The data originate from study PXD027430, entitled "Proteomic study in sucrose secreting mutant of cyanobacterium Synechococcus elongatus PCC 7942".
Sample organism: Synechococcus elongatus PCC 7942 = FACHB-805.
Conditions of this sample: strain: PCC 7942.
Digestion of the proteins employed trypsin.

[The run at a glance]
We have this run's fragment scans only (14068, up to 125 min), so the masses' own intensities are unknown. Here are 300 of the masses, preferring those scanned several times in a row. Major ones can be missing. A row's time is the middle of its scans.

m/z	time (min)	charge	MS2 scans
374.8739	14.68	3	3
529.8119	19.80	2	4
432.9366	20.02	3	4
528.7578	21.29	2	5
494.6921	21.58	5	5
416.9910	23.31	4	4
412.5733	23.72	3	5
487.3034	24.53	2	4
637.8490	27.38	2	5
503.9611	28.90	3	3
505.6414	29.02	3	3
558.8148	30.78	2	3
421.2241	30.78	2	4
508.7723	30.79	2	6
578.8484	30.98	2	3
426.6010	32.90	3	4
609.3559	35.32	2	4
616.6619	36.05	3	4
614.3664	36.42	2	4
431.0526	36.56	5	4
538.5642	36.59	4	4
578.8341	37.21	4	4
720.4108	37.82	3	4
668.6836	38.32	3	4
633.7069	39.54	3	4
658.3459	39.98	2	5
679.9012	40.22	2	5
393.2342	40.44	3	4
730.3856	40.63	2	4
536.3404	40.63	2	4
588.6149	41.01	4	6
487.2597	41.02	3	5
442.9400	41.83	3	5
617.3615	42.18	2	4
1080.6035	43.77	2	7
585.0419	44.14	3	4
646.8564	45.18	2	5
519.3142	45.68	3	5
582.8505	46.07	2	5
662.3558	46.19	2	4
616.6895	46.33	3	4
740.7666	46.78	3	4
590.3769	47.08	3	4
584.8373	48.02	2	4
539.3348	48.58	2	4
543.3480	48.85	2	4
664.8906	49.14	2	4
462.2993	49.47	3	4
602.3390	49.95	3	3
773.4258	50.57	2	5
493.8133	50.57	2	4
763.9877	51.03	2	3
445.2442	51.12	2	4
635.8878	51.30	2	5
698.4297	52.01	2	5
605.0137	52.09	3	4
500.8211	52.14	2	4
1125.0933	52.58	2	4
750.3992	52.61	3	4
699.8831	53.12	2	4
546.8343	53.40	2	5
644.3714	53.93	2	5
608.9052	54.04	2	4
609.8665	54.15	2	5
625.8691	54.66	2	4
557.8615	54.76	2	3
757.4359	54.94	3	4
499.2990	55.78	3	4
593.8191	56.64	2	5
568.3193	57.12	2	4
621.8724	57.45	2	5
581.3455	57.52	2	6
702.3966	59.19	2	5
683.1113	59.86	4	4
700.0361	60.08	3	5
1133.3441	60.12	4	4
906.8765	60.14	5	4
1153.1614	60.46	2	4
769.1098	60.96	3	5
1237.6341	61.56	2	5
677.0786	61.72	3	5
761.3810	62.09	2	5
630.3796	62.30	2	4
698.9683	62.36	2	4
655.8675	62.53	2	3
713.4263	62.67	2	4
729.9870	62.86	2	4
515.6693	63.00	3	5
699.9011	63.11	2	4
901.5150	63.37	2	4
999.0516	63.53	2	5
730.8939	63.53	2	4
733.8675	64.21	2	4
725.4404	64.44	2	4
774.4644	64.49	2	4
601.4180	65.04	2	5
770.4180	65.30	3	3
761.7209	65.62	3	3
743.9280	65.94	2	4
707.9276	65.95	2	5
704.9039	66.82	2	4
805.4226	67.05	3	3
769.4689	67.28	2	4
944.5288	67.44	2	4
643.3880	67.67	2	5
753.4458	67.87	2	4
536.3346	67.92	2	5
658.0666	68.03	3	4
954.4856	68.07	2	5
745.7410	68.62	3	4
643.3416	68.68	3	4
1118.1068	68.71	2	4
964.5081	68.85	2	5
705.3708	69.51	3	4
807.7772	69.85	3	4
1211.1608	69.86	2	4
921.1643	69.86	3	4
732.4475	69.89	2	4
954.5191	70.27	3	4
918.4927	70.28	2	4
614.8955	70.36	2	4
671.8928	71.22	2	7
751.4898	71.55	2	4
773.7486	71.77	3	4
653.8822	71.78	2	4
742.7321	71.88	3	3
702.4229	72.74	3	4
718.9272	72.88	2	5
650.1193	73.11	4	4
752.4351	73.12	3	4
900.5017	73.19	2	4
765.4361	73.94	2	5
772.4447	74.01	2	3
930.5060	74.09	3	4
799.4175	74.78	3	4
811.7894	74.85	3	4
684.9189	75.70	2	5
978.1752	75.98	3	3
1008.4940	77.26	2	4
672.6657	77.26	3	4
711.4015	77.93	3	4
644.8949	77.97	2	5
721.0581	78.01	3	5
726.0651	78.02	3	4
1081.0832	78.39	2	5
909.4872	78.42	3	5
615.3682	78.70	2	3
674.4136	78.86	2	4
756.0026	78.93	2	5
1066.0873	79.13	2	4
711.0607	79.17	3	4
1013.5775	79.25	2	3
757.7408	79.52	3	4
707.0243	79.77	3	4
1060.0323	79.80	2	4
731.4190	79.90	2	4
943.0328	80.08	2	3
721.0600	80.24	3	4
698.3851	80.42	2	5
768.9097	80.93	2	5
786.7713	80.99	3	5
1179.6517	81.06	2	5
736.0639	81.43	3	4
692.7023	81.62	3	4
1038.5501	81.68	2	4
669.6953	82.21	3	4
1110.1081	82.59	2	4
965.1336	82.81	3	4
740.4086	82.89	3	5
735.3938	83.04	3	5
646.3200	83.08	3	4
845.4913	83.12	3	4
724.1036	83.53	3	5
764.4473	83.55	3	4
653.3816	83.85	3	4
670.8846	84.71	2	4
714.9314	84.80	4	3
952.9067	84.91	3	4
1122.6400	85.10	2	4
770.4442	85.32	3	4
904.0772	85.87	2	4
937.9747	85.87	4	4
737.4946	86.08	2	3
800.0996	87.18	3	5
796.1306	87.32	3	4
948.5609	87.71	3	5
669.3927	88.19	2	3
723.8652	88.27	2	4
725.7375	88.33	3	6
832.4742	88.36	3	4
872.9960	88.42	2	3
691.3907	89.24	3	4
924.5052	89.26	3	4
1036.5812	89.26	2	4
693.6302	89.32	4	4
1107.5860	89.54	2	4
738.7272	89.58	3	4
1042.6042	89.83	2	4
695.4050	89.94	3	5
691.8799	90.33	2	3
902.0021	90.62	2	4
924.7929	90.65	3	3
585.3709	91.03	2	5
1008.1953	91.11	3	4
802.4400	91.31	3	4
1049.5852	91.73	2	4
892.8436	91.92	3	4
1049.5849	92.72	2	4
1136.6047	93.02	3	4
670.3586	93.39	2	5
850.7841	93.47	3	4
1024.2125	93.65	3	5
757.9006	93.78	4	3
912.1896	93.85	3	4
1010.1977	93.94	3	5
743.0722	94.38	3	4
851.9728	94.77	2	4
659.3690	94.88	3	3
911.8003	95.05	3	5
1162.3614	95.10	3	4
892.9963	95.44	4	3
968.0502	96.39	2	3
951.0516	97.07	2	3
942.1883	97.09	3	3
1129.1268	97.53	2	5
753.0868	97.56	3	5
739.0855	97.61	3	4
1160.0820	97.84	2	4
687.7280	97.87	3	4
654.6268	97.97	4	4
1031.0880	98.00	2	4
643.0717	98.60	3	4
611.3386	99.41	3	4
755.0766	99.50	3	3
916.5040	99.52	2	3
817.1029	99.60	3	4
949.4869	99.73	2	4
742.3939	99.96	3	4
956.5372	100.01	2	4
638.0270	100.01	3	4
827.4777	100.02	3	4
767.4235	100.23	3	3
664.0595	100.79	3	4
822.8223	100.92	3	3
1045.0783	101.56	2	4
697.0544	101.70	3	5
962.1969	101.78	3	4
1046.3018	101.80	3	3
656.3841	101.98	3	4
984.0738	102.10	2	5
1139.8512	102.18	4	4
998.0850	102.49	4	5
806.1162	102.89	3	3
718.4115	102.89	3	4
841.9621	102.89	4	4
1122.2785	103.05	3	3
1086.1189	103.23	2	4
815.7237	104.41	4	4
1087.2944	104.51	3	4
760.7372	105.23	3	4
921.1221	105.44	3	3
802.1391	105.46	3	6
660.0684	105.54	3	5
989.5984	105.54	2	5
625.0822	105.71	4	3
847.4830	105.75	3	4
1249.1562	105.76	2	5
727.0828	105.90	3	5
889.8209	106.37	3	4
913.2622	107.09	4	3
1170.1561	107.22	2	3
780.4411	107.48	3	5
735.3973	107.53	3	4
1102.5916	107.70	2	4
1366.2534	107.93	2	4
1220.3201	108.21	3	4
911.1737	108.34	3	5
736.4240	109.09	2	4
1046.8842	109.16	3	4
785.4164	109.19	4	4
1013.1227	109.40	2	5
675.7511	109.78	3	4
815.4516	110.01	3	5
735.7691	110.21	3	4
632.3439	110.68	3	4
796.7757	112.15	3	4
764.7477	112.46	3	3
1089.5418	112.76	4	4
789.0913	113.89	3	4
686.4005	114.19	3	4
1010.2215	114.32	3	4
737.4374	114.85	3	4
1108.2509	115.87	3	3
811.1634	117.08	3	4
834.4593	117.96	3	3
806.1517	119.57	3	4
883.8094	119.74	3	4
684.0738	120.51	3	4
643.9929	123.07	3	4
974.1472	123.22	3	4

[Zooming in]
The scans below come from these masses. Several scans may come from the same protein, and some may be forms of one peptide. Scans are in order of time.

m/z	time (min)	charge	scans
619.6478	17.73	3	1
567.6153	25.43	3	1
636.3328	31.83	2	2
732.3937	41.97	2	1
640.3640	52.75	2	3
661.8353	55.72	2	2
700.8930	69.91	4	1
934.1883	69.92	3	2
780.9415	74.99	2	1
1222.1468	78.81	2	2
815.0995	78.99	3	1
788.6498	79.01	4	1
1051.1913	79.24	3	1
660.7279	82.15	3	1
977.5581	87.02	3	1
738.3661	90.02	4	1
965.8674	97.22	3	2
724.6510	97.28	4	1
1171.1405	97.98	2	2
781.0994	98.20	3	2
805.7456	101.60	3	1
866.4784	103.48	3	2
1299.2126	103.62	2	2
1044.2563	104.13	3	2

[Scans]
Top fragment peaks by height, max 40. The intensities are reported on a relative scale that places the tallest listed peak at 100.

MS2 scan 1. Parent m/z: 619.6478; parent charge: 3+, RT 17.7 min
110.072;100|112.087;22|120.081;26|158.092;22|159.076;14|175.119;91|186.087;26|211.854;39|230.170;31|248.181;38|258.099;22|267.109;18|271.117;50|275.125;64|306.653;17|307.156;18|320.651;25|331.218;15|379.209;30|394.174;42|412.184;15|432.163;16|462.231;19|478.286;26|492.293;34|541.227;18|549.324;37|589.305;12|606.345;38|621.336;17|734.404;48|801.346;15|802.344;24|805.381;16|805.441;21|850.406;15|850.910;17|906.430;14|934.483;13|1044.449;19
Fragment ions: y1 +R = 175.119 | y8++ = 462.231 | b1 +(tmt)-T = 331.218 | b2 +F = 478.286 | b3 +A = 549.324 | b4 +G = 606.345 | b5 +Q = 734.404 | b6 +A = 805.441 | b7 +E = 934.483 | y1-NH3 = 158.092 | y5-NH3 = 589.305 | y7-NH3 = 805.381 | y8-NH3 = 906.430 | imm(R-NH3) = 112.087 | imm(F) = 120.081 | cleaved tag = 230.170
Candidates:
  (tmt)-TFAGQAETSETSSRR (firm)

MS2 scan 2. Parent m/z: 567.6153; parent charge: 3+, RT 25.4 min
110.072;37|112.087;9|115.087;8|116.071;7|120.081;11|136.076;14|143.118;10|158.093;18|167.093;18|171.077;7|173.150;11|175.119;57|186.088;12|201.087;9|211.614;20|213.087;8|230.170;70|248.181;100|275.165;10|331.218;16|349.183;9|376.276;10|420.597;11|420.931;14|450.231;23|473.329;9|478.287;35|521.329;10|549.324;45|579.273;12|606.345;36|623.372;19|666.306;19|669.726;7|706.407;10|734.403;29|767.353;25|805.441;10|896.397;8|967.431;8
Against scan 1, the neutral mass is about 156.10 Da lighter. Shared peaks include that scan's b1, b2, b3, b4, b5, b6 and y1.
Fragment ions: y1 +R = 175.119 | y3 +SS = 349.183 | y4 +T = 450.231 | y5 +E = 579.273 | y6 +S = 666.306 | y7 +T = 767.353 | y8 +E = 896.397 | y9 +A = 967.431 | b1 +(tmt)-T = 331.218 | b2 +F = 478.287 | b3 +A = 549.324 | b4 +G = 606.345 | b5 +Q = 734.403 | b6 +A = 805.441 | y1-NH3 = 158.093 | a3 = 521.329 | a5 = 706.407 | GQ internal = 186.088 | AE internal = 201.087 | imm(R-NH3) = 112.087 | imm(F) = 120.081 | cleaved tag = 230.170
Candidates:
  (tmt)-TFAGQAETSETSSR (firm)

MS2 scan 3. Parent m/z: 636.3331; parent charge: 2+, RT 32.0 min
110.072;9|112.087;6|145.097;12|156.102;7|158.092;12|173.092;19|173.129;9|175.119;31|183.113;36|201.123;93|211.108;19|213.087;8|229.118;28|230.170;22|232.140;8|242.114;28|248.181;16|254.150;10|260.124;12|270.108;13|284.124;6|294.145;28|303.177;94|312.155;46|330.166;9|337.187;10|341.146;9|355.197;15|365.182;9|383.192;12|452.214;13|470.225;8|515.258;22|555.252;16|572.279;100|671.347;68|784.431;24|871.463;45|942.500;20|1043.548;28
Fragment ions: y1 +R = 175.119 | y2 +G = 232.140 | y3 +A = 303.177 | y1-NH3 = 158.092 | imm(R-NH3) = 112.087
Candidates:
  (ac)-MPRGVAPAFAGR (good)

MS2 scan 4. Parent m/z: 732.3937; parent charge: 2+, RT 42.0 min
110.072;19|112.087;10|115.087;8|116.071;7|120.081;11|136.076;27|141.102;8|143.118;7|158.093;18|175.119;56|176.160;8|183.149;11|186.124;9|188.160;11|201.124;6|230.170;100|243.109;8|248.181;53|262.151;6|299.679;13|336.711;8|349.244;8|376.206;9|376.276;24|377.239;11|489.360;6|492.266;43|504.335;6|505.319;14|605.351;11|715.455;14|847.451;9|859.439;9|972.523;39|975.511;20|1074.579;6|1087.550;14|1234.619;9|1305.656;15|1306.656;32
Fragment ions: y1 +R = 175.119 | y2 +S = 262.151 | y8 = 859.439 | y9 +L = 972.523 | y10 +D = 1087.550 | b1 +(tmt)-F = 377.239 | b2 +D = 492.266 | b3 +L = 605.351 | b6 +QGG = 847.451 | b7 +Q = 975.511 | b8 +V = 1074.579 | y1-NH3 = 158.093 | a1 = 349.244 | QGG internal = 243.109 | imm(R-NH3) = 112.087 | imm(F) = 120.081 | cleaved tag = 230.170
Candidates:
  (tmt)-FDLQGGQVQSR (firm)

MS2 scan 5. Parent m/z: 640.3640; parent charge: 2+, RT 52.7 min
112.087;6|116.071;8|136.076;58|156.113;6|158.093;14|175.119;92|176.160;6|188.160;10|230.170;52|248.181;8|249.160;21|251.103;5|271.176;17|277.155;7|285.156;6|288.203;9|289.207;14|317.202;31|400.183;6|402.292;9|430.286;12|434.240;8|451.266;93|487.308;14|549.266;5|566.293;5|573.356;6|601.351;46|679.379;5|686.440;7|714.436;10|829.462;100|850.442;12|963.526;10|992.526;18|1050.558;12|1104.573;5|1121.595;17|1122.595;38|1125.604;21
Fragment ions: y1 +R = 175.119 | y2 +I = 288.203 | y3 +Y = 451.266 | y4 +D = 566.293 | y5 +L = 679.379 | y7 +GN = 850.442 | y8 +L = 963.526 | b1 +(tmt)-S = 317.202 | b2 +L = 430.286 | b3 +G = 487.308 | b4 +N = 601.351 | b5 +L = 714.436 | b6 +D = 829.462 | b7 +Y = 992.526 | y1-NH3 = 158.093 | y2-NH3 = 271.176 | y3-NH3 = 434.240 | y4-NH3 = 549.266 | a1 = 289.207 | a2 = 402.292 | a4 = 573.356 | a5 = 686.440 | YI-CO internal = 249.160 | YI internal = 277.155 | LGN internal = 285.156 | GNLD internal = 400.183 | imm(R-NH3) = 112.087 | imm(Y) = 136.076 | cleaved tag = 230.170
Candidates:
  (tmt)-SLGNLDYIR (firm)

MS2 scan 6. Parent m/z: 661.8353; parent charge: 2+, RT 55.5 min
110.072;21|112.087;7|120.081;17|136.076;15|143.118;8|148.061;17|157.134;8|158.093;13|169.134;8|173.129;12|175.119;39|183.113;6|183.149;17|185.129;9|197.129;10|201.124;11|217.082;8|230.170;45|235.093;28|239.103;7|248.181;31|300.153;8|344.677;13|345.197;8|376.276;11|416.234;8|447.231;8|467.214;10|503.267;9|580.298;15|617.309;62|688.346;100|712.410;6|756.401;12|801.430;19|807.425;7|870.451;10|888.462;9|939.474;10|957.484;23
Fragment ions: y1 +E = 148.061 | y2 +S = 235.093 | b1 +(tmt)-D = 345.197 | b2 +A = 416.234 | b3 +S = 503.267 | b4 +N = 617.309 | b5 +A = 688.346 | b6 +L = 801.430 | b7 +S = 888.462 | y2-H2O = 217.082 | b7-H2O = 870.451 | b8-H2O = 957.484 | AL-CO internal = 157.134 | LS-CO internal = 173.129 | LS-H2O internal = 183.113 | AL internal = 185.129 | LS internal = 201.124 | cleaved tag = 230.170
Candidates:
  (tmt)-DASNALSSISE (firm)

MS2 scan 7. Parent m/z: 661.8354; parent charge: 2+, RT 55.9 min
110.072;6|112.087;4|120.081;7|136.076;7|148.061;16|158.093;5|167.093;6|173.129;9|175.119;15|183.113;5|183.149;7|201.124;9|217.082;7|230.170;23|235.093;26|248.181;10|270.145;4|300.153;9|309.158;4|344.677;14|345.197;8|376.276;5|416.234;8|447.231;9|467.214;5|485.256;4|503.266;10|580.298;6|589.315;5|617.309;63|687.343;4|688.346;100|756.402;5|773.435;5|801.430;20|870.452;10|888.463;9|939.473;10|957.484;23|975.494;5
Same precursor as scan 6 and at about the same time. The peaks in common include scan 6's b2, b3, b4, b5, b6, b7, y1 and y2.
Fragment ions: y1 +E = 148.061 | y2 +S = 235.093 | b1 +(tmt)-D = 345.197 | b2 +A = 416.234 | b3 +S = 503.266 | b4 +N = 617.309 | b5 +A = 688.346 | b6 +L = 801.430 | b7 +S = 888.463 | b8 +S = 975.494 | y2-H2O = 217.082 | b3-H2O = 485.256 | b7-H2O = 870.452 | b8-H2O = 957.484 | a4 = 589.315 | a6 = 773.435 | LS-CO internal = 173.129 | LS-H2O internal = 183.113 | LS internal = 201.124 | cleaved tag = 230.170
Candidates:
  (tmt)-DASNALSSISE (firm)

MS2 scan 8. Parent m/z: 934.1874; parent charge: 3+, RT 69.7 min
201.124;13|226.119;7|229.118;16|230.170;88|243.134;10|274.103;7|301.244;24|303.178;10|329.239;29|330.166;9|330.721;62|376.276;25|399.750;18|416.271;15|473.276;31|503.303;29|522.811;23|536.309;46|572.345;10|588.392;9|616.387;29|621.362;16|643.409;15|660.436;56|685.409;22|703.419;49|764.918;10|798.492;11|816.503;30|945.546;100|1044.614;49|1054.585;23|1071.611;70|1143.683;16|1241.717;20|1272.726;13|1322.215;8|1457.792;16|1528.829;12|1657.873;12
Fragment ions: y1 +K(tmt) = 376.276 | y3 +QR = 660.436 | y3++ = 330.721 | y7 = 1071.611 | y7++ = 536.309 | y9 +GL = 1241.717 | y9++ = 621.362 | y11 +SE = 1457.792 | y12 +A = 1528.829 | y12++ = 764.918 | y13 +E = 1657.873 | b1 +(tmt)-V = 329.239 | b2 +S = 416.271 | b3 +S = 503.303 | b4 +L = 616.387 | b5 +S = 703.419 | b6 +L = 816.503 | b7 +E = 945.546 | b8 +V = 1044.614 | b9 +V = 1143.683 | b10 +E = 1272.726 | y3-NH3 = 643.409 | y7-NH3 = 1054.585 | b5-H2O = 685.409 | b6-H2O = 798.492 | a1 = 301.244 | a4 = 588.392 | SL internal = 201.124 | PQ internal = 226.119 | EV internal = 229.118 | LE internal = 243.134 | SEG internal = 274.103 | SLE internal = 330.166 | cleaved tag = 230.170
Candidates:
  (tmt)-VSSLSLEVVEASEGLPQADQRK(tmt) (firm)

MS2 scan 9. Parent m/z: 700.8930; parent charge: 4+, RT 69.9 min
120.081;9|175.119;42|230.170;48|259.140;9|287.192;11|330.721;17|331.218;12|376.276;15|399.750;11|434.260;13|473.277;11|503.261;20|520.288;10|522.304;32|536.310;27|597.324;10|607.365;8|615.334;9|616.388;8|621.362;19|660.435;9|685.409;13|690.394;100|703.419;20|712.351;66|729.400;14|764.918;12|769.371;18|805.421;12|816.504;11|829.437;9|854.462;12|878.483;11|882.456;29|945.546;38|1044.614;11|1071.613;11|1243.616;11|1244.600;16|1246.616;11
The same neutral mass as scan 8, in a different charge state and at about the same time. Recurring here: that scan's b8, y1, y3, y3++, y7, y7++, y9++ and y12++.
Fragment ions: y1 +K(tmt) = 376.276 | y3 +QR = 660.435 | y3++ = 330.721 | y7 = 1071.613 | y7++ = 536.310 | y9++ +GL = 621.362 | y11++ +SE = 729.400 | y12++ +A = 764.918 | y13++ +E = 829.437 | b4 = 616.388 | b5 +S = 703.419 | b6 +L = 816.504 | b7 +E = 945.546 | b8 +V = 1044.614 | b5-H2O = 685.409 | cleaved tag = 230.170
Candidates:
  (tmt)-VSSLSLEVVEASEGLPQADQRK(tmt) (firm)

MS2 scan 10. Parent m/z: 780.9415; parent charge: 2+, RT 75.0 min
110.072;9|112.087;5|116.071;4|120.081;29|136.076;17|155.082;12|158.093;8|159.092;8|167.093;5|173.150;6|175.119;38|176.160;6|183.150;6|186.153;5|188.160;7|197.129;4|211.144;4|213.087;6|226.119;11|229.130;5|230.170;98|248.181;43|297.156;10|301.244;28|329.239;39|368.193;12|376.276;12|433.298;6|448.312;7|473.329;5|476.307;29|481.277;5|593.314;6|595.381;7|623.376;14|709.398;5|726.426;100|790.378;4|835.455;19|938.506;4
Fragment ions: y1 +R = 175.119 | y8 = 726.426 | y10 +PD = 938.506 | b1 +(tmt)-V = 329.239 | b2 +F = 476.307 | b3 +F = 623.376 | b5 +PD = 835.455 | y1-NH3 = 158.093 | y2-NH3 = 229.130 | y8-NH3 = 709.398 | a1 = 301.244 | a2 = 448.312 | a3 = 595.381 | PG internal = 155.082 | PD internal = 213.087 | PGA internal = 226.119 | PGAA internal = 297.156 | PGAAA internal = 368.193 | PGAAAL internal = 481.277 | imm(R-NH3) = 112.087 | imm(F) = 120.081 | cleaved tag = 230.170
Candidates:
  (tmt)-VFFPDPGAAALAR (good)

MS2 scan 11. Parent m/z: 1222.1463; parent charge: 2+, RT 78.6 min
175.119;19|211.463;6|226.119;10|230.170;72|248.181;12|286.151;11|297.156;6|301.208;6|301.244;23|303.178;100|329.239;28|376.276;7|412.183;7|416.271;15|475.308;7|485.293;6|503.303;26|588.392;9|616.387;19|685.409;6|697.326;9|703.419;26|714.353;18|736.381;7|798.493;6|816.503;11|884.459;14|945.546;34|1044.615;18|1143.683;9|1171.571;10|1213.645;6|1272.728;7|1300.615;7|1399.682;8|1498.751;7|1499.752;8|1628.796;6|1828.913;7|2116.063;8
Compared with scan 8, this peptide measures about 357.26 Da lighter. The peaks in common include scan 8's b3, b4, b5, b6, b7, b8, b9 and b10. Shifted by that mass: scan 8's y3 to 303.178 (y2 here), y7 to 714.353 (y6 here), y9 to 884.459 (y8 here), y12 to 1171.571 (y11 here), y13 to 1300.615 (y12 here).
Fragment ions: y1 +R = 175.119 | y2 +Q = 303.178 | y6 = 714.353 | y8 +GL = 884.459 | y11 +ASE = 1171.571 | y12 +E = 1300.615 | y13 +V = 1399.682 | y14 +V = 1498.751 | b1 +(tmt)-V = 329.239 | b2 +S = 416.271 | b3 +S = 503.303 | b4 +L = 616.387 | b5 +S = 703.419 | b6 +L = 816.503 | b7 +E = 945.546 | b8 +V = 1044.615 | b9 +V = 1143.683 | b10 +E = 1272.728 | y2-NH3 = 286.151 | y6-NH3 = 697.326 | b3-H2O = 485.293 | b5-H2O = 685.409 | b6-H2O = 798.493 | a1 = 301.244 | a3 = 475.308 | a4 = 588.392 | precursor-NH3++ = 1213.645 | PQ internal = 226.119 | PQA internal = 297.156 | PQAD internal = 412.183 | cleaved tag = 230.170 | y14 isotope = 1499.752
Candidates:
  (tmt)-VSSLSLEVVEASEGLPQADQR (firm)

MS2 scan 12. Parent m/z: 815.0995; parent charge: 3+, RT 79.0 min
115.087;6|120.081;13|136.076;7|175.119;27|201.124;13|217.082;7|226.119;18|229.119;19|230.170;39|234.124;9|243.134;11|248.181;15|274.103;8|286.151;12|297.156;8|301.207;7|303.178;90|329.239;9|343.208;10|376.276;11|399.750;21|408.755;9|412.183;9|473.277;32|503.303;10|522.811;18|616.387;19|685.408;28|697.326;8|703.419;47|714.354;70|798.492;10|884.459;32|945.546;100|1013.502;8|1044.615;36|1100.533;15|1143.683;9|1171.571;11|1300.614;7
The same neutral mass as scan 11, at another charge and at about the same time. Shared peaks include scan 11's b8, b9, y1, y2, y6, y8, y11 and y12.
Fragment ions: y1 +R = 175.119 | y2 +Q = 303.178 | y6 = 714.354 | y8 +GL = 884.459 | y9 +E = 1013.502 | y10 +S = 1100.533 | y11 +A = 1171.571 | y12 +E = 1300.614 | b1 +(tmt)-V = 329.239 | b3 +SS = 503.303 | b4 +L = 616.387 | b5 +S = 703.419 | b7 +LE = 945.546 | b8 +V = 1044.615 | b9 +V = 1143.683 | y2-NH3 = 286.151 | y6-NH3 = 697.326 | b5-H2O = 685.408 | b6-H2O = 798.492 | SL internal = 201.124 | SE internal = 217.082 | PQ internal = 226.119 | EV internal = 229.119 | LE internal = 243.134 | SEG internal = 274.103 | PQA internal = 297.156 | PQAD internal = 412.183 | cleaved tag = 230.170
Candidates:
  (tmt)-VSSLSLEVVEASEGLPQADQR (firm)

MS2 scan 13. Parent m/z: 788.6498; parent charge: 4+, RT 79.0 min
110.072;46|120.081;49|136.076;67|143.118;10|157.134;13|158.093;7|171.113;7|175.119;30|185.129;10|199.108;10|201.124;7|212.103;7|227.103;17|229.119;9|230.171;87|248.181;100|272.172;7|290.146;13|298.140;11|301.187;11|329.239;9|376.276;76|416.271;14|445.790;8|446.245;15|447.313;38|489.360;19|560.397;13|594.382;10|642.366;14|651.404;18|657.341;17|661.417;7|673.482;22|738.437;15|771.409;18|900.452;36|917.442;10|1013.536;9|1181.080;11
Fragment ions: y1 +K(tmt) = 376.276 | y2 +A = 447.313 | y3 +F = 594.382 | y4 +G = 651.404 | y5 +S = 738.437 | b1 +(tmt)-V = 329.239 | b2 +S = 416.271 | b4 +PE = 642.366 | b5 +E = 771.409 | b6 +E = 900.452 | b7 +L = 1013.536 | GL-CO internal = 143.118 | GL internal = 171.113 | PE-CO internal = 199.108 | LD-CO internal = 201.124 | PE internal = 227.103 | LD internal = 229.119 | imm(H) = 110.072 | imm(F) = 120.081 | imm(Y) = 136.076 | cleaved tag = 230.171
Candidates:
  (tmt)-VSPEEELQGLDIGEHGMEAYSGFAK(tmt) (good)

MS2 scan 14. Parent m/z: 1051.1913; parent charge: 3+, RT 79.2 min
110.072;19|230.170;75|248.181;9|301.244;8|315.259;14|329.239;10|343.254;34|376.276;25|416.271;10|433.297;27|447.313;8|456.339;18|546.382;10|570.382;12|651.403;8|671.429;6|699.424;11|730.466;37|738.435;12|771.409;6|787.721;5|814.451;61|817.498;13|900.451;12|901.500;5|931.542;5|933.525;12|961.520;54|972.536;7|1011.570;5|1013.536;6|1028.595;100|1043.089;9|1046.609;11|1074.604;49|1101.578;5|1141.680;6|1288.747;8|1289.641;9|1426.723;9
The same neutral mass as scan 13, in a different charge state and at about the same time. The peaks in common include that scan's b2, b5, b6, b7, y1, y2, y4 and y5.
Fragment ions: y1 +K(tmt) = 376.276 | y2 +A = 447.313 | y4 +GF = 651.403 | y5 +S = 738.435 | y6 +Y = 901.500 | y7 +A = 972.536 | y8 +E = 1101.578 | y10 +GM = 1289.641 | b1 +(tmt)-V = 329.239 | b2 +S = 416.271 | b5 +PEE = 771.409 | b6 +E = 900.451 | b7 +L = 1013.536 | b11 = 1426.723 | a1 = 301.244 | imm(H) = 110.072 | cleaved tag = 230.170
Candidates:
  (tmt)-VSPEEELQGLDIGEHGMEAYSGFAK(tmt) (firm)
Further peaks fit a co-eluting peptide: (tmt)-LLNEDFIPNSPSLGK(tmt) (2+, m/z 1051.60): y2 = 433.297 | b2 = 456.339 | y3 = 546.382 | b3 = 570.382 | b4 = 699.424 | y5 = 730.466 | b5 = 814.451 | y6 = 817.498 | y7 = 931.542 | b6 = 961.520 | y8 = 1028.595 | b7 = 1074.604 | y9 = 1141.680 | y10 = 1288.747

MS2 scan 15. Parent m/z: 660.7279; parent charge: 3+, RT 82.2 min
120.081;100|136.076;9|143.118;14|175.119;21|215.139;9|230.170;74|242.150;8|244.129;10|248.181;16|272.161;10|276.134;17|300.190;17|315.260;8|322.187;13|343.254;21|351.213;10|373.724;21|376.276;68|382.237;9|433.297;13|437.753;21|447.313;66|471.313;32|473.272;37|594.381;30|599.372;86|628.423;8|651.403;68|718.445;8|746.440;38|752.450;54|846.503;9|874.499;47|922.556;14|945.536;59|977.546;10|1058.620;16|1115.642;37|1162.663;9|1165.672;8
Fragment ions: y1 +K(tmt) = 376.276 | y2 +A = 447.313 | y3 +F = 594.381 | y4 +G = 651.403 | y5 +T = 752.450 | y7 +GI = 922.556 | b1 +(tmt)-L = 343.254 | b2 +Q = 471.313 | b3 +Q = 599.372 | b4 +F = 746.440 | b5 +Q = 874.499 | b6 +A = 945.536 | b7 +L = 1058.620 | b8 +G = 1115.642 | a1 = 315.260 | a4 = 718.445 | a5 = 846.503 | IT internal = 215.139 | ALG internal = 242.150 | GIT internal = 272.161 | QF internal = 276.134 | imm(F) = 120.081 | cleaved tag = 230.170
Candidates:
  (tmt)-LQQFQALGITGFAK(tmt) (firm)

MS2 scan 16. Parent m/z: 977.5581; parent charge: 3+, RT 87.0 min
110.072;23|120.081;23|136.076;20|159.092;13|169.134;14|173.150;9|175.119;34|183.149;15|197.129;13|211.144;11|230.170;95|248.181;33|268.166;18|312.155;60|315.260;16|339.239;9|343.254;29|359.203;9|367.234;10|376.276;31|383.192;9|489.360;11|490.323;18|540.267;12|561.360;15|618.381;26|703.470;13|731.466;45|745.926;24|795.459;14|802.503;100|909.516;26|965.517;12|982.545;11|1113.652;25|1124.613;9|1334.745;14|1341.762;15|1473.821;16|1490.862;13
Fragment ions: y1 +R = 175.119 | y3 +PS = 359.203 | y9 = 982.545 | y11 +AA = 1124.613 | y15++ = 745.926 | y16++ +V = 795.459 | y18++ +VE = 909.516 | b1 +(tmt)-L = 343.254 | b2 +F = 490.323 | b3 +A = 561.360 | b4 +G = 618.381 | b5 +L = 731.466 | b6 +A = 802.503 | b9 +PVD = 1113.652 | b11 +VE = 1341.762 | y9-NH3 = 965.517 | y15-NH3 = 1473.821 | a1 = 315.260 | a5 = 703.470 | PV-CO internal = 169.134 | PL-CO internal = 183.149 | PV internal = 197.129 | PL internal = 211.144 | APV internal = 268.166 | PVD internal = 312.155 | VPLG internal = 367.234 | APVD internal = 383.192 | PVDVE internal = 540.267 | imm(F) = 120.081 | cleaved tag = 230.170
Candidates:
  (tmt)-LFAGLAPVDVEVPLGVAAPTAPTRPSR (firm)

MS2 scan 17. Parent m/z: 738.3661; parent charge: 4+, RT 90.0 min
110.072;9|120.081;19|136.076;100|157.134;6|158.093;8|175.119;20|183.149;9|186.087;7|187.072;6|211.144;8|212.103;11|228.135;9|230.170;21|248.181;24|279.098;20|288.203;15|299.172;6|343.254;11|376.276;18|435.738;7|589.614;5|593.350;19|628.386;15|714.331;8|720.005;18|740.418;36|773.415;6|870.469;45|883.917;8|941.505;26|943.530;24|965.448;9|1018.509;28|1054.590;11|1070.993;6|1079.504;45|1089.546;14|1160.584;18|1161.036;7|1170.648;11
Fragment ions: y1 +R = 175.119 | b15++ = 1018.509 | y1-NH3 = 158.093 | imm(F) = 120.081 | imm(Y) = 136.076 | cleaved tag = 230.170
Candidates:
  (tmt)-YAPYFSYELSRFANPDTLFTYR (tentative)

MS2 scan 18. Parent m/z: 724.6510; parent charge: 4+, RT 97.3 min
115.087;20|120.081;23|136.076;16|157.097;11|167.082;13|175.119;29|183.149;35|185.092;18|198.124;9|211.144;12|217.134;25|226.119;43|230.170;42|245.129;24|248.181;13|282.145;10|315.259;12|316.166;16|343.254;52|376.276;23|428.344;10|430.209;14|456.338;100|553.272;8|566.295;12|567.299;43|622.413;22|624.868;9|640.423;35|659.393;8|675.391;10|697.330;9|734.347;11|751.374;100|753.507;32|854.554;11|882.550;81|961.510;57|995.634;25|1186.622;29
Fragment ions: y1 +R = 175.119 | y4 +TYN = 553.272 | y6 +PT = 751.374 | y8 +PI = 961.510 | y10 +PQ = 1186.622 | b1 +(tmt)-L = 343.254 | b2 +I = 456.338 | b4 +PS = 640.423 | b5 +L = 753.507 | b6 +E = 882.550 | b7 +L = 995.634 | y6-NH3 = 734.347 | b4-H2O = 622.413 | a1 = 315.259 | a2 = 428.344 | a6 = 854.554 | PS-CO internal = 157.097 | PS-H2O internal = 167.082 | IP-CO internal = 183.149 | PS internal = 185.092 | PQ-CO internal = 198.124 | IP internal = 211.144 | PF-CO internal = 217.134 | PQ internal = 226.119 | PF internal = 245.129 | PSP internal = 282.145 | PFA internal = 316.166 | PFAN internal = 430.209 | imm(F) = 120.081 | imm(Y) = 136.076 | cleaved tag = 230.170
Candidates:
  (tmt)-LIPSLELPSPFANTPQPIPTTYNR (good)

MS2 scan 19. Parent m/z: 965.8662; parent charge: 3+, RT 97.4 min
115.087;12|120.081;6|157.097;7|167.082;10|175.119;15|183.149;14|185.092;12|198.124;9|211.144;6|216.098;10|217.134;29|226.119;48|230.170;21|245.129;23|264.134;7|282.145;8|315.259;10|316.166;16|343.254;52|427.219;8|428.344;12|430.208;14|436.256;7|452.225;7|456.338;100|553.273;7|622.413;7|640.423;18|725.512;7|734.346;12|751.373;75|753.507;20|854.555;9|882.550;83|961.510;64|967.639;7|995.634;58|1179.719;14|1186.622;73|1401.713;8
The same neutral mass as scan 18, at another charge and at about the same time. The peaks in common include that scan's b5, b6, b7, y1, y4, y6, y8 and y10.
Fragment ions: y1 +R = 175.119 | y3 +YN = 452.225 | y4 +T = 553.273 | y6 +PT = 751.373 | y8 +PI = 961.510 | y10 +PQ = 1186.622 | y12 +NT = 1401.713 | b1 +(tmt)-L = 343.254 | b2 +I = 456.338 | b4 +PS = 640.423 | b5 +L = 753.507 | b6 +E = 882.550 | b7 +L = 995.634 | b9 +PS = 1179.719 | y6-NH3 = 734.346 | b4-H2O = 622.413 | a1 = 315.259 | a2 = 428.344 | a5 = 725.512 | a6 = 854.555 | a7 = 967.639 | PS-CO internal = 157.097 | PS-H2O internal = 167.082 | IP-CO internal = 183.149 | PS internal = 185.092 | PQ-CO internal = 198.124 | IP internal = 211.144 | NT internal = 216.098 | PF-CO internal = 217.134 | PQ internal = 226.119 | PF internal = 245.129 | PSP-H2O internal = 264.134 | PSP internal = 282.145 | PFA internal = 316.166 | PSLE internal = 427.219 | PFAN internal = 430.208 | PQPI internal = 436.256 | imm(F) = 120.081 | cleaved tag = 230.170
Candidates:
  (tmt)-LIPSLELPSPFANTPQPIPTTYNR (firm)

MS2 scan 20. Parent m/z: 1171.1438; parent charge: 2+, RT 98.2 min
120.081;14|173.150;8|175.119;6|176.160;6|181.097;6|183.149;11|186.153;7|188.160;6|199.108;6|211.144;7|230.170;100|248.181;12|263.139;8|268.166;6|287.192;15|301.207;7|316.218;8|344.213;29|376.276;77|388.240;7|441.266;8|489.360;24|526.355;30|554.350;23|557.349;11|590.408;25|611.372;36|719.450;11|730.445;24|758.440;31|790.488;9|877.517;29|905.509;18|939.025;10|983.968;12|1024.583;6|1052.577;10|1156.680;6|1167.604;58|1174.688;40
Fragment ions: y1 +K(tmt) = 376.276 | y2 +I = 489.360 | y3 +T = 590.408 | y4 +E = 719.450 | y5 +A = 790.488 | y6 +S = 877.517 | y9 +PTV = 1174.688 | b1 +(tmt)-G = 287.192 | b2 +G = 344.213 | b3 +P = 441.266 | b4 +L = 554.350 | b5 +G = 611.372 | b6 +F = 758.440 | b7 +F = 905.509 | b8 +F = 1052.577 | b9 +D = 1167.604 | y9-H2O = 1156.680 | a2 = 316.218 | a4 = 526.355 | a6 = 730.445 | a8 = 1024.583 | PT-H2O internal = 181.097 | PL-CO internal = 183.149 | PT internal = 199.108 | PL internal = 211.144 | GPL internal = 268.166 | imm(F) = 120.081 | cleaved tag = 230.170
Candidates:
  (tmt)-GGPLGFFFDPTVSAETIK(tmt) (firm)

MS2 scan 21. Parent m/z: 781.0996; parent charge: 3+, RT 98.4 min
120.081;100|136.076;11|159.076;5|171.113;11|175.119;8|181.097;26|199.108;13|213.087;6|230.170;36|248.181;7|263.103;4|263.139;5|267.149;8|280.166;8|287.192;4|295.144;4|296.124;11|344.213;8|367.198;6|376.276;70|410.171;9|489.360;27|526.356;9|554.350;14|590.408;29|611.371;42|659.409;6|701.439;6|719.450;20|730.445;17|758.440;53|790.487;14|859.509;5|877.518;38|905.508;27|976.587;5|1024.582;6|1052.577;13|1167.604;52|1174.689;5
The same neutral mass as scan 20, in a different charge state and at about the same time. Recurring here: scan 20's b9, y1, y2, y3, y4, y5, y6 and y9.
Fragment ions: y1 +K(tmt) = 376.276 | y2 +I = 489.360 | y3 +T = 590.408 | y4 +E = 719.450 | y5 +A = 790.487 | y6 +S = 877.518 | y7 +V = 976.587 | y9 +PT = 1174.689 | b1 +(tmt)-G = 287.192 | b2 +G = 344.213 | b4 +PL = 554.350 | b5 +G = 611.371 | b6 +F = 758.440 | b7 +F = 905.508 | b8 +F = 1052.577 | b9 +D = 1167.604 | y4-H2O = 701.439 | y6-H2O = 859.509 | a4 = 526.356 | a6 = 730.445 | a8 = 1024.582 | SA internal = 159.076 | LG internal = 171.113 | PT-H2O internal = 181.097 | PT internal = 199.108 | DP internal = 213.087 | FD internal = 263.103 | FF-CO internal = 267.149 | FF internal = 295.144 | FFD internal = 410.171 | imm(F) = 120.081 | cleaved tag = 230.170
Candidates:
  (tmt)-GGPLGFFFDPTVSAETIK(tmt) (firm)

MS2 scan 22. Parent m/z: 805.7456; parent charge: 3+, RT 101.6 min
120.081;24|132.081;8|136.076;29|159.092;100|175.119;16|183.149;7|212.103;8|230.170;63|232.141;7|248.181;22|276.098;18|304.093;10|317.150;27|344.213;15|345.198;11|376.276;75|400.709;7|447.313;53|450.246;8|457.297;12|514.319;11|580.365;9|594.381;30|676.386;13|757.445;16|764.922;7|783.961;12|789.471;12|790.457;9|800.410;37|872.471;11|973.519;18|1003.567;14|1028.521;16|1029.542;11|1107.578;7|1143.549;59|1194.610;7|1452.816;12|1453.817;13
Fragment ions: y1 +K(tmt) = 376.276 | y2 +A = 447.313 | y3 +F = 594.381 | y4 +Y = 757.445 | y5 +D = 872.471 | y6 +T = 973.519 | b1 +(tmt)-N = 344.213 | b2 +L = 457.297 | b3 +G = 514.319 | b6 +GND = 800.410 | b8 +LD = 1028.521 | b9 +D = 1143.549 | imm(F) = 120.081 | imm(Y) = 136.076 | imm(W) = 159.092 | cleaved tag = 230.170
Candidates:
  (tmt)-NLGGNDLDDWLTDYFAK(tmt) (firm)

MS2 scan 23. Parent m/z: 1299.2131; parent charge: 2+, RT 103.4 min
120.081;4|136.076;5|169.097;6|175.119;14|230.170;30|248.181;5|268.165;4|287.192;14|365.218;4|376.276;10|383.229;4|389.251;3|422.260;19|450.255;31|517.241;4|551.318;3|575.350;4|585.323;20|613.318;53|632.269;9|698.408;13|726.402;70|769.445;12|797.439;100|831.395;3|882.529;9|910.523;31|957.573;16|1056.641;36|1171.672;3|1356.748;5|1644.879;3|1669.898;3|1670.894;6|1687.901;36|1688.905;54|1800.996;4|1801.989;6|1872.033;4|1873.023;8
Fragment ions: y1 +R = 175.119 | y3 +LT = 389.251 | y5 +SV = 575.350 | y9 = 957.573 | y10 +V = 1056.641 | y11 +D = 1171.672 | y13 +GQ = 1356.748 | y16 +PSF = 1687.901 | y17 +I = 1800.996 | y18 +A = 1872.033 | b1 +(tmt)-G = 287.192 | b2 +Y = 450.255 | b3 +Y = 613.318 | b4 +L = 726.402 | b5 +A = 797.439 | b6 +I = 910.523 | y16-H2O = 1669.898 | a2 = 422.260 | a3 = 585.323 | a4 = 698.408 | a5 = 769.445 | a6 = 882.529 | PA internal = 169.097 | VPA internal = 268.165 | PALT internal = 383.229 | PSFGQ internal = 517.241 | PSFGQD internal = 632.269 | imm(F) = 120.081 | imm(Y) = 136.076 | cleaved tag = 230.170 | y16-H2O isotope = 1670.894 | y16 isotope = 1688.905 | y17 isotope = 1801.989 | y18 isotope = 1873.023
Candidates:
  (tmt)-GYYLAIPSFGQDVPALTSVLTR (firm)

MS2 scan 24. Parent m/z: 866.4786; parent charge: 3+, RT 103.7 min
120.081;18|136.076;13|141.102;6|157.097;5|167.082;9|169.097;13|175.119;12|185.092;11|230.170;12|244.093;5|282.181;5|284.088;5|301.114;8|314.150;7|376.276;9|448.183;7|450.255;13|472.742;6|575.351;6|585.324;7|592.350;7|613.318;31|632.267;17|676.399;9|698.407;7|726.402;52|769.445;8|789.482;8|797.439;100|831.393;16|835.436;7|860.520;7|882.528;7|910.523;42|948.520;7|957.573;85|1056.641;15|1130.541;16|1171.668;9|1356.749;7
The same neutral mass as scan 23, in a different charge state and at about the same time. The peaks in common include that scan's b5, b6, y1, y5, y9, y10, y11 and y13.
Fragment ions: y1 +R = 175.119 | y5 = 575.351 | y6 +T = 676.399 | y7 +L = 789.482 | y8 +A = 860.520 | y9 +P = 957.573 | y10 +V = 1056.641 | y11 +D = 1171.668 | y13 +GQ = 1356.749 | b2 +(tmt)-GY = 450.255 | b3 +Y = 613.318 | b4 +L = 726.402 | b5 +A = 797.439 | b6 +I = 910.523 | a3 = 585.324 | a4 = 698.407 | a5 = 769.445 | a6 = 882.528 | PA-CO internal = 141.102 | PS-CO internal = 157.097 | PS-H2O internal = 167.082 | PA internal = 169.097 | PS internal = 185.092 | QD internal = 244.093 | AIP internal = 282.181 | GQD internal = 301.114 | FGQD internal = 448.183 | PSFGQD internal = 632.267 | imm(F) = 120.081 | imm(Y) = 136.076 | cleaved tag = 230.170
Candidates:
  (tmt)-GYYLAIPSFGQDVPALTSVLTR (firm)

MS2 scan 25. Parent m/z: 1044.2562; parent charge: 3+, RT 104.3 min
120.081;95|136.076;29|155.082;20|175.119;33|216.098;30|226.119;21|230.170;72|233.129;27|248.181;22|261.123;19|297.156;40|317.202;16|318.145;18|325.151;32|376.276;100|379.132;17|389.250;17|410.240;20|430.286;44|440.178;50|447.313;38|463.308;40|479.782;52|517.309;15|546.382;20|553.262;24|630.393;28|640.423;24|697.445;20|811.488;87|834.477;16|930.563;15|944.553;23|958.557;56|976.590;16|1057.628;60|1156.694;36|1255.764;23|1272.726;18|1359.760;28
Fragment ions: y1 +R = 175.119 | y3 +TL = 389.250 | y4 +Q = 517.309 | y5 +L = 630.393 | y8 +NTV = 944.553 | y11 +SQL = 1272.726 | y12 +S = 1359.760 | b1 +(tmt)-S = 317.202 | b2 +L = 430.286 | b4 +PL = 640.423 | b5 +G = 697.445 | b6 +N = 811.488 | b7 +F = 958.557 | b8 +V = 1057.628 | b9 +V = 1156.694 | b10 +V = 1255.764 | a7 = 930.563 | GP internal = 155.082 | QS internal = 216.098 | PY-CO internal = 233.129 | PY internal = 261.123 | GPY internal = 318.145 | imm(F) = 120.081 | imm(Y) = 136.076 | cleaved tag = 230.170
Candidates:
  (tmt)-SLPLGNFVVVGPYAQSSQLNTVLQTLR (firm)

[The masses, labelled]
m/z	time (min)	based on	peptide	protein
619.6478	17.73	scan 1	(tmt)-TFAGQAETSETSSRR	Uncharacterized protein (Q31PZ5)
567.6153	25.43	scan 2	(tmt)-TFAGQAETSETSSR	Uncharacterized protein (Q31PZ5)
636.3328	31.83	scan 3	(ac)-MPRGVAPAFAGR	Ammonium transporter (Q31R45)
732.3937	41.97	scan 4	(tmt)-FDLQGGQVQSR	SPOR domain-containing protein (Q31N31)
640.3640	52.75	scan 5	(tmt)-SLGNLDYIR	Uncharacterized protein (Q31PZ5)
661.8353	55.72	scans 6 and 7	(tmt)-DASNALSSISE	Ammonium transporter (Q31R45)
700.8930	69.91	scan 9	(tmt)-VSSLSLEVVEASEGLPQADQRK(tmt)	Uncharacterized protein (Q31PZ5)
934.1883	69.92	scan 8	(tmt)-VSSLSLEVVEASEGLPQADQRK(tmt)	Uncharacterized protein (Q31PZ5)
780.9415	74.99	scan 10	(tmt)-VFFPDPGAAALAR	DUF1995 domain-containing protein (Q31LV9)
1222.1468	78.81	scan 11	(tmt)-VSSLSLEVVEASEGLPQADQR	Uncharacterized protein (Q31PZ5)
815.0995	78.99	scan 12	(tmt)-VSSLSLEVVEASEGLPQADQR	Uncharacterized protein (Q31PZ5)
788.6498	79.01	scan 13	(tmt)-VSPEEELQGLDIGEHGMEAYSGFAK(tmt)	Ammonium transporter (Q31R45)
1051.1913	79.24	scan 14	(tmt)-VSPEEELQGLDIGEHGMEAYSGFAK(tmt)	Ammonium transporter (Q31R45)
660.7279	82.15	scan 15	(tmt)-LQQFQALGITGFAK(tmt)	SPOR domain-containing protein (Q31N31)
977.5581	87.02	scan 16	(tmt)-LFAGLAPVDVEVPLGVAAPTAPTRPSR	DUF1995 domain-containing protein (Q31LV9)
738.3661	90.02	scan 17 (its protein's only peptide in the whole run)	(tmt)-YAPYFSYELSRFANPDTLFTYR (only a guess)	FAD dependent oxidoreductase (Q31S93), if the peptide is right (rests on one peptide)
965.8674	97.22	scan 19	(tmt)-LIPSLELPSPFANTPQPIPTTYNR	SPOR domain-containing protein (Q31N31)
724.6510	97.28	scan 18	(tmt)-LIPSLELPSPFANTPQPIPTTYNR	SPOR domain-containing protein (Q31N31)
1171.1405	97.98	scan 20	(tmt)-GGPLGFFFDPTVSAETIK(tmt)	Ammonium transporter (Q31R45)
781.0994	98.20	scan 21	(tmt)-GGPLGFFFDPTVSAETIK(tmt)	Ammonium transporter (Q31R45)
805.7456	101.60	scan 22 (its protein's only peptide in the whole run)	(tmt)-NLGGNDLDDWLTDYFAK(tmt)	DnaK protein-like (Q31S26) (rests on one peptide)
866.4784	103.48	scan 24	(tmt)-GYYLAIPSFGQDVPALTSVLTR	SPOR domain-containing protein (Q31N31)
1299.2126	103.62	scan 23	(tmt)-GYYLAIPSFGQDVPALTSVLTR	SPOR domain-containing protein (Q31N31)
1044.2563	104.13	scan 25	(tmt)-SLPLGNFVVVGPYAQSSQLNTVLQTLR	SPOR domain-containing protein (Q31N31)

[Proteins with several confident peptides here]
- Scans 1, 2, 5, 8, 9, 11 and 12: 5 peptides of Uncharacterized protein (Synpcc7942_0843, Q31PZ5). These scans cover residues 37-45, 70-91 and 111-125 of its 143 residues.
- Scans 3, 6, 7, 13, 14, 20 and 21: 4 peptides of Ammonium transporter (Synpcc7942_0442, Q31R45). These scans cover residues 1-12, 151-168 and 462-497 of its 497 residues.
- Scans 4, 15, 18, 19, 23, 24 and 25: 5 peptides of SPOR domain-containing protein (Synpcc7942_1508, Q31N31). These scans cover residues 125-138 and 145-228 of its 241 residues.
- Scans 10 and 16: 2 peptides of DUF1995 domain-containing protein (Synpcc7942_1930, Q31LV9). These scans cover residues 61-73 and 205-231 of its 247 residues.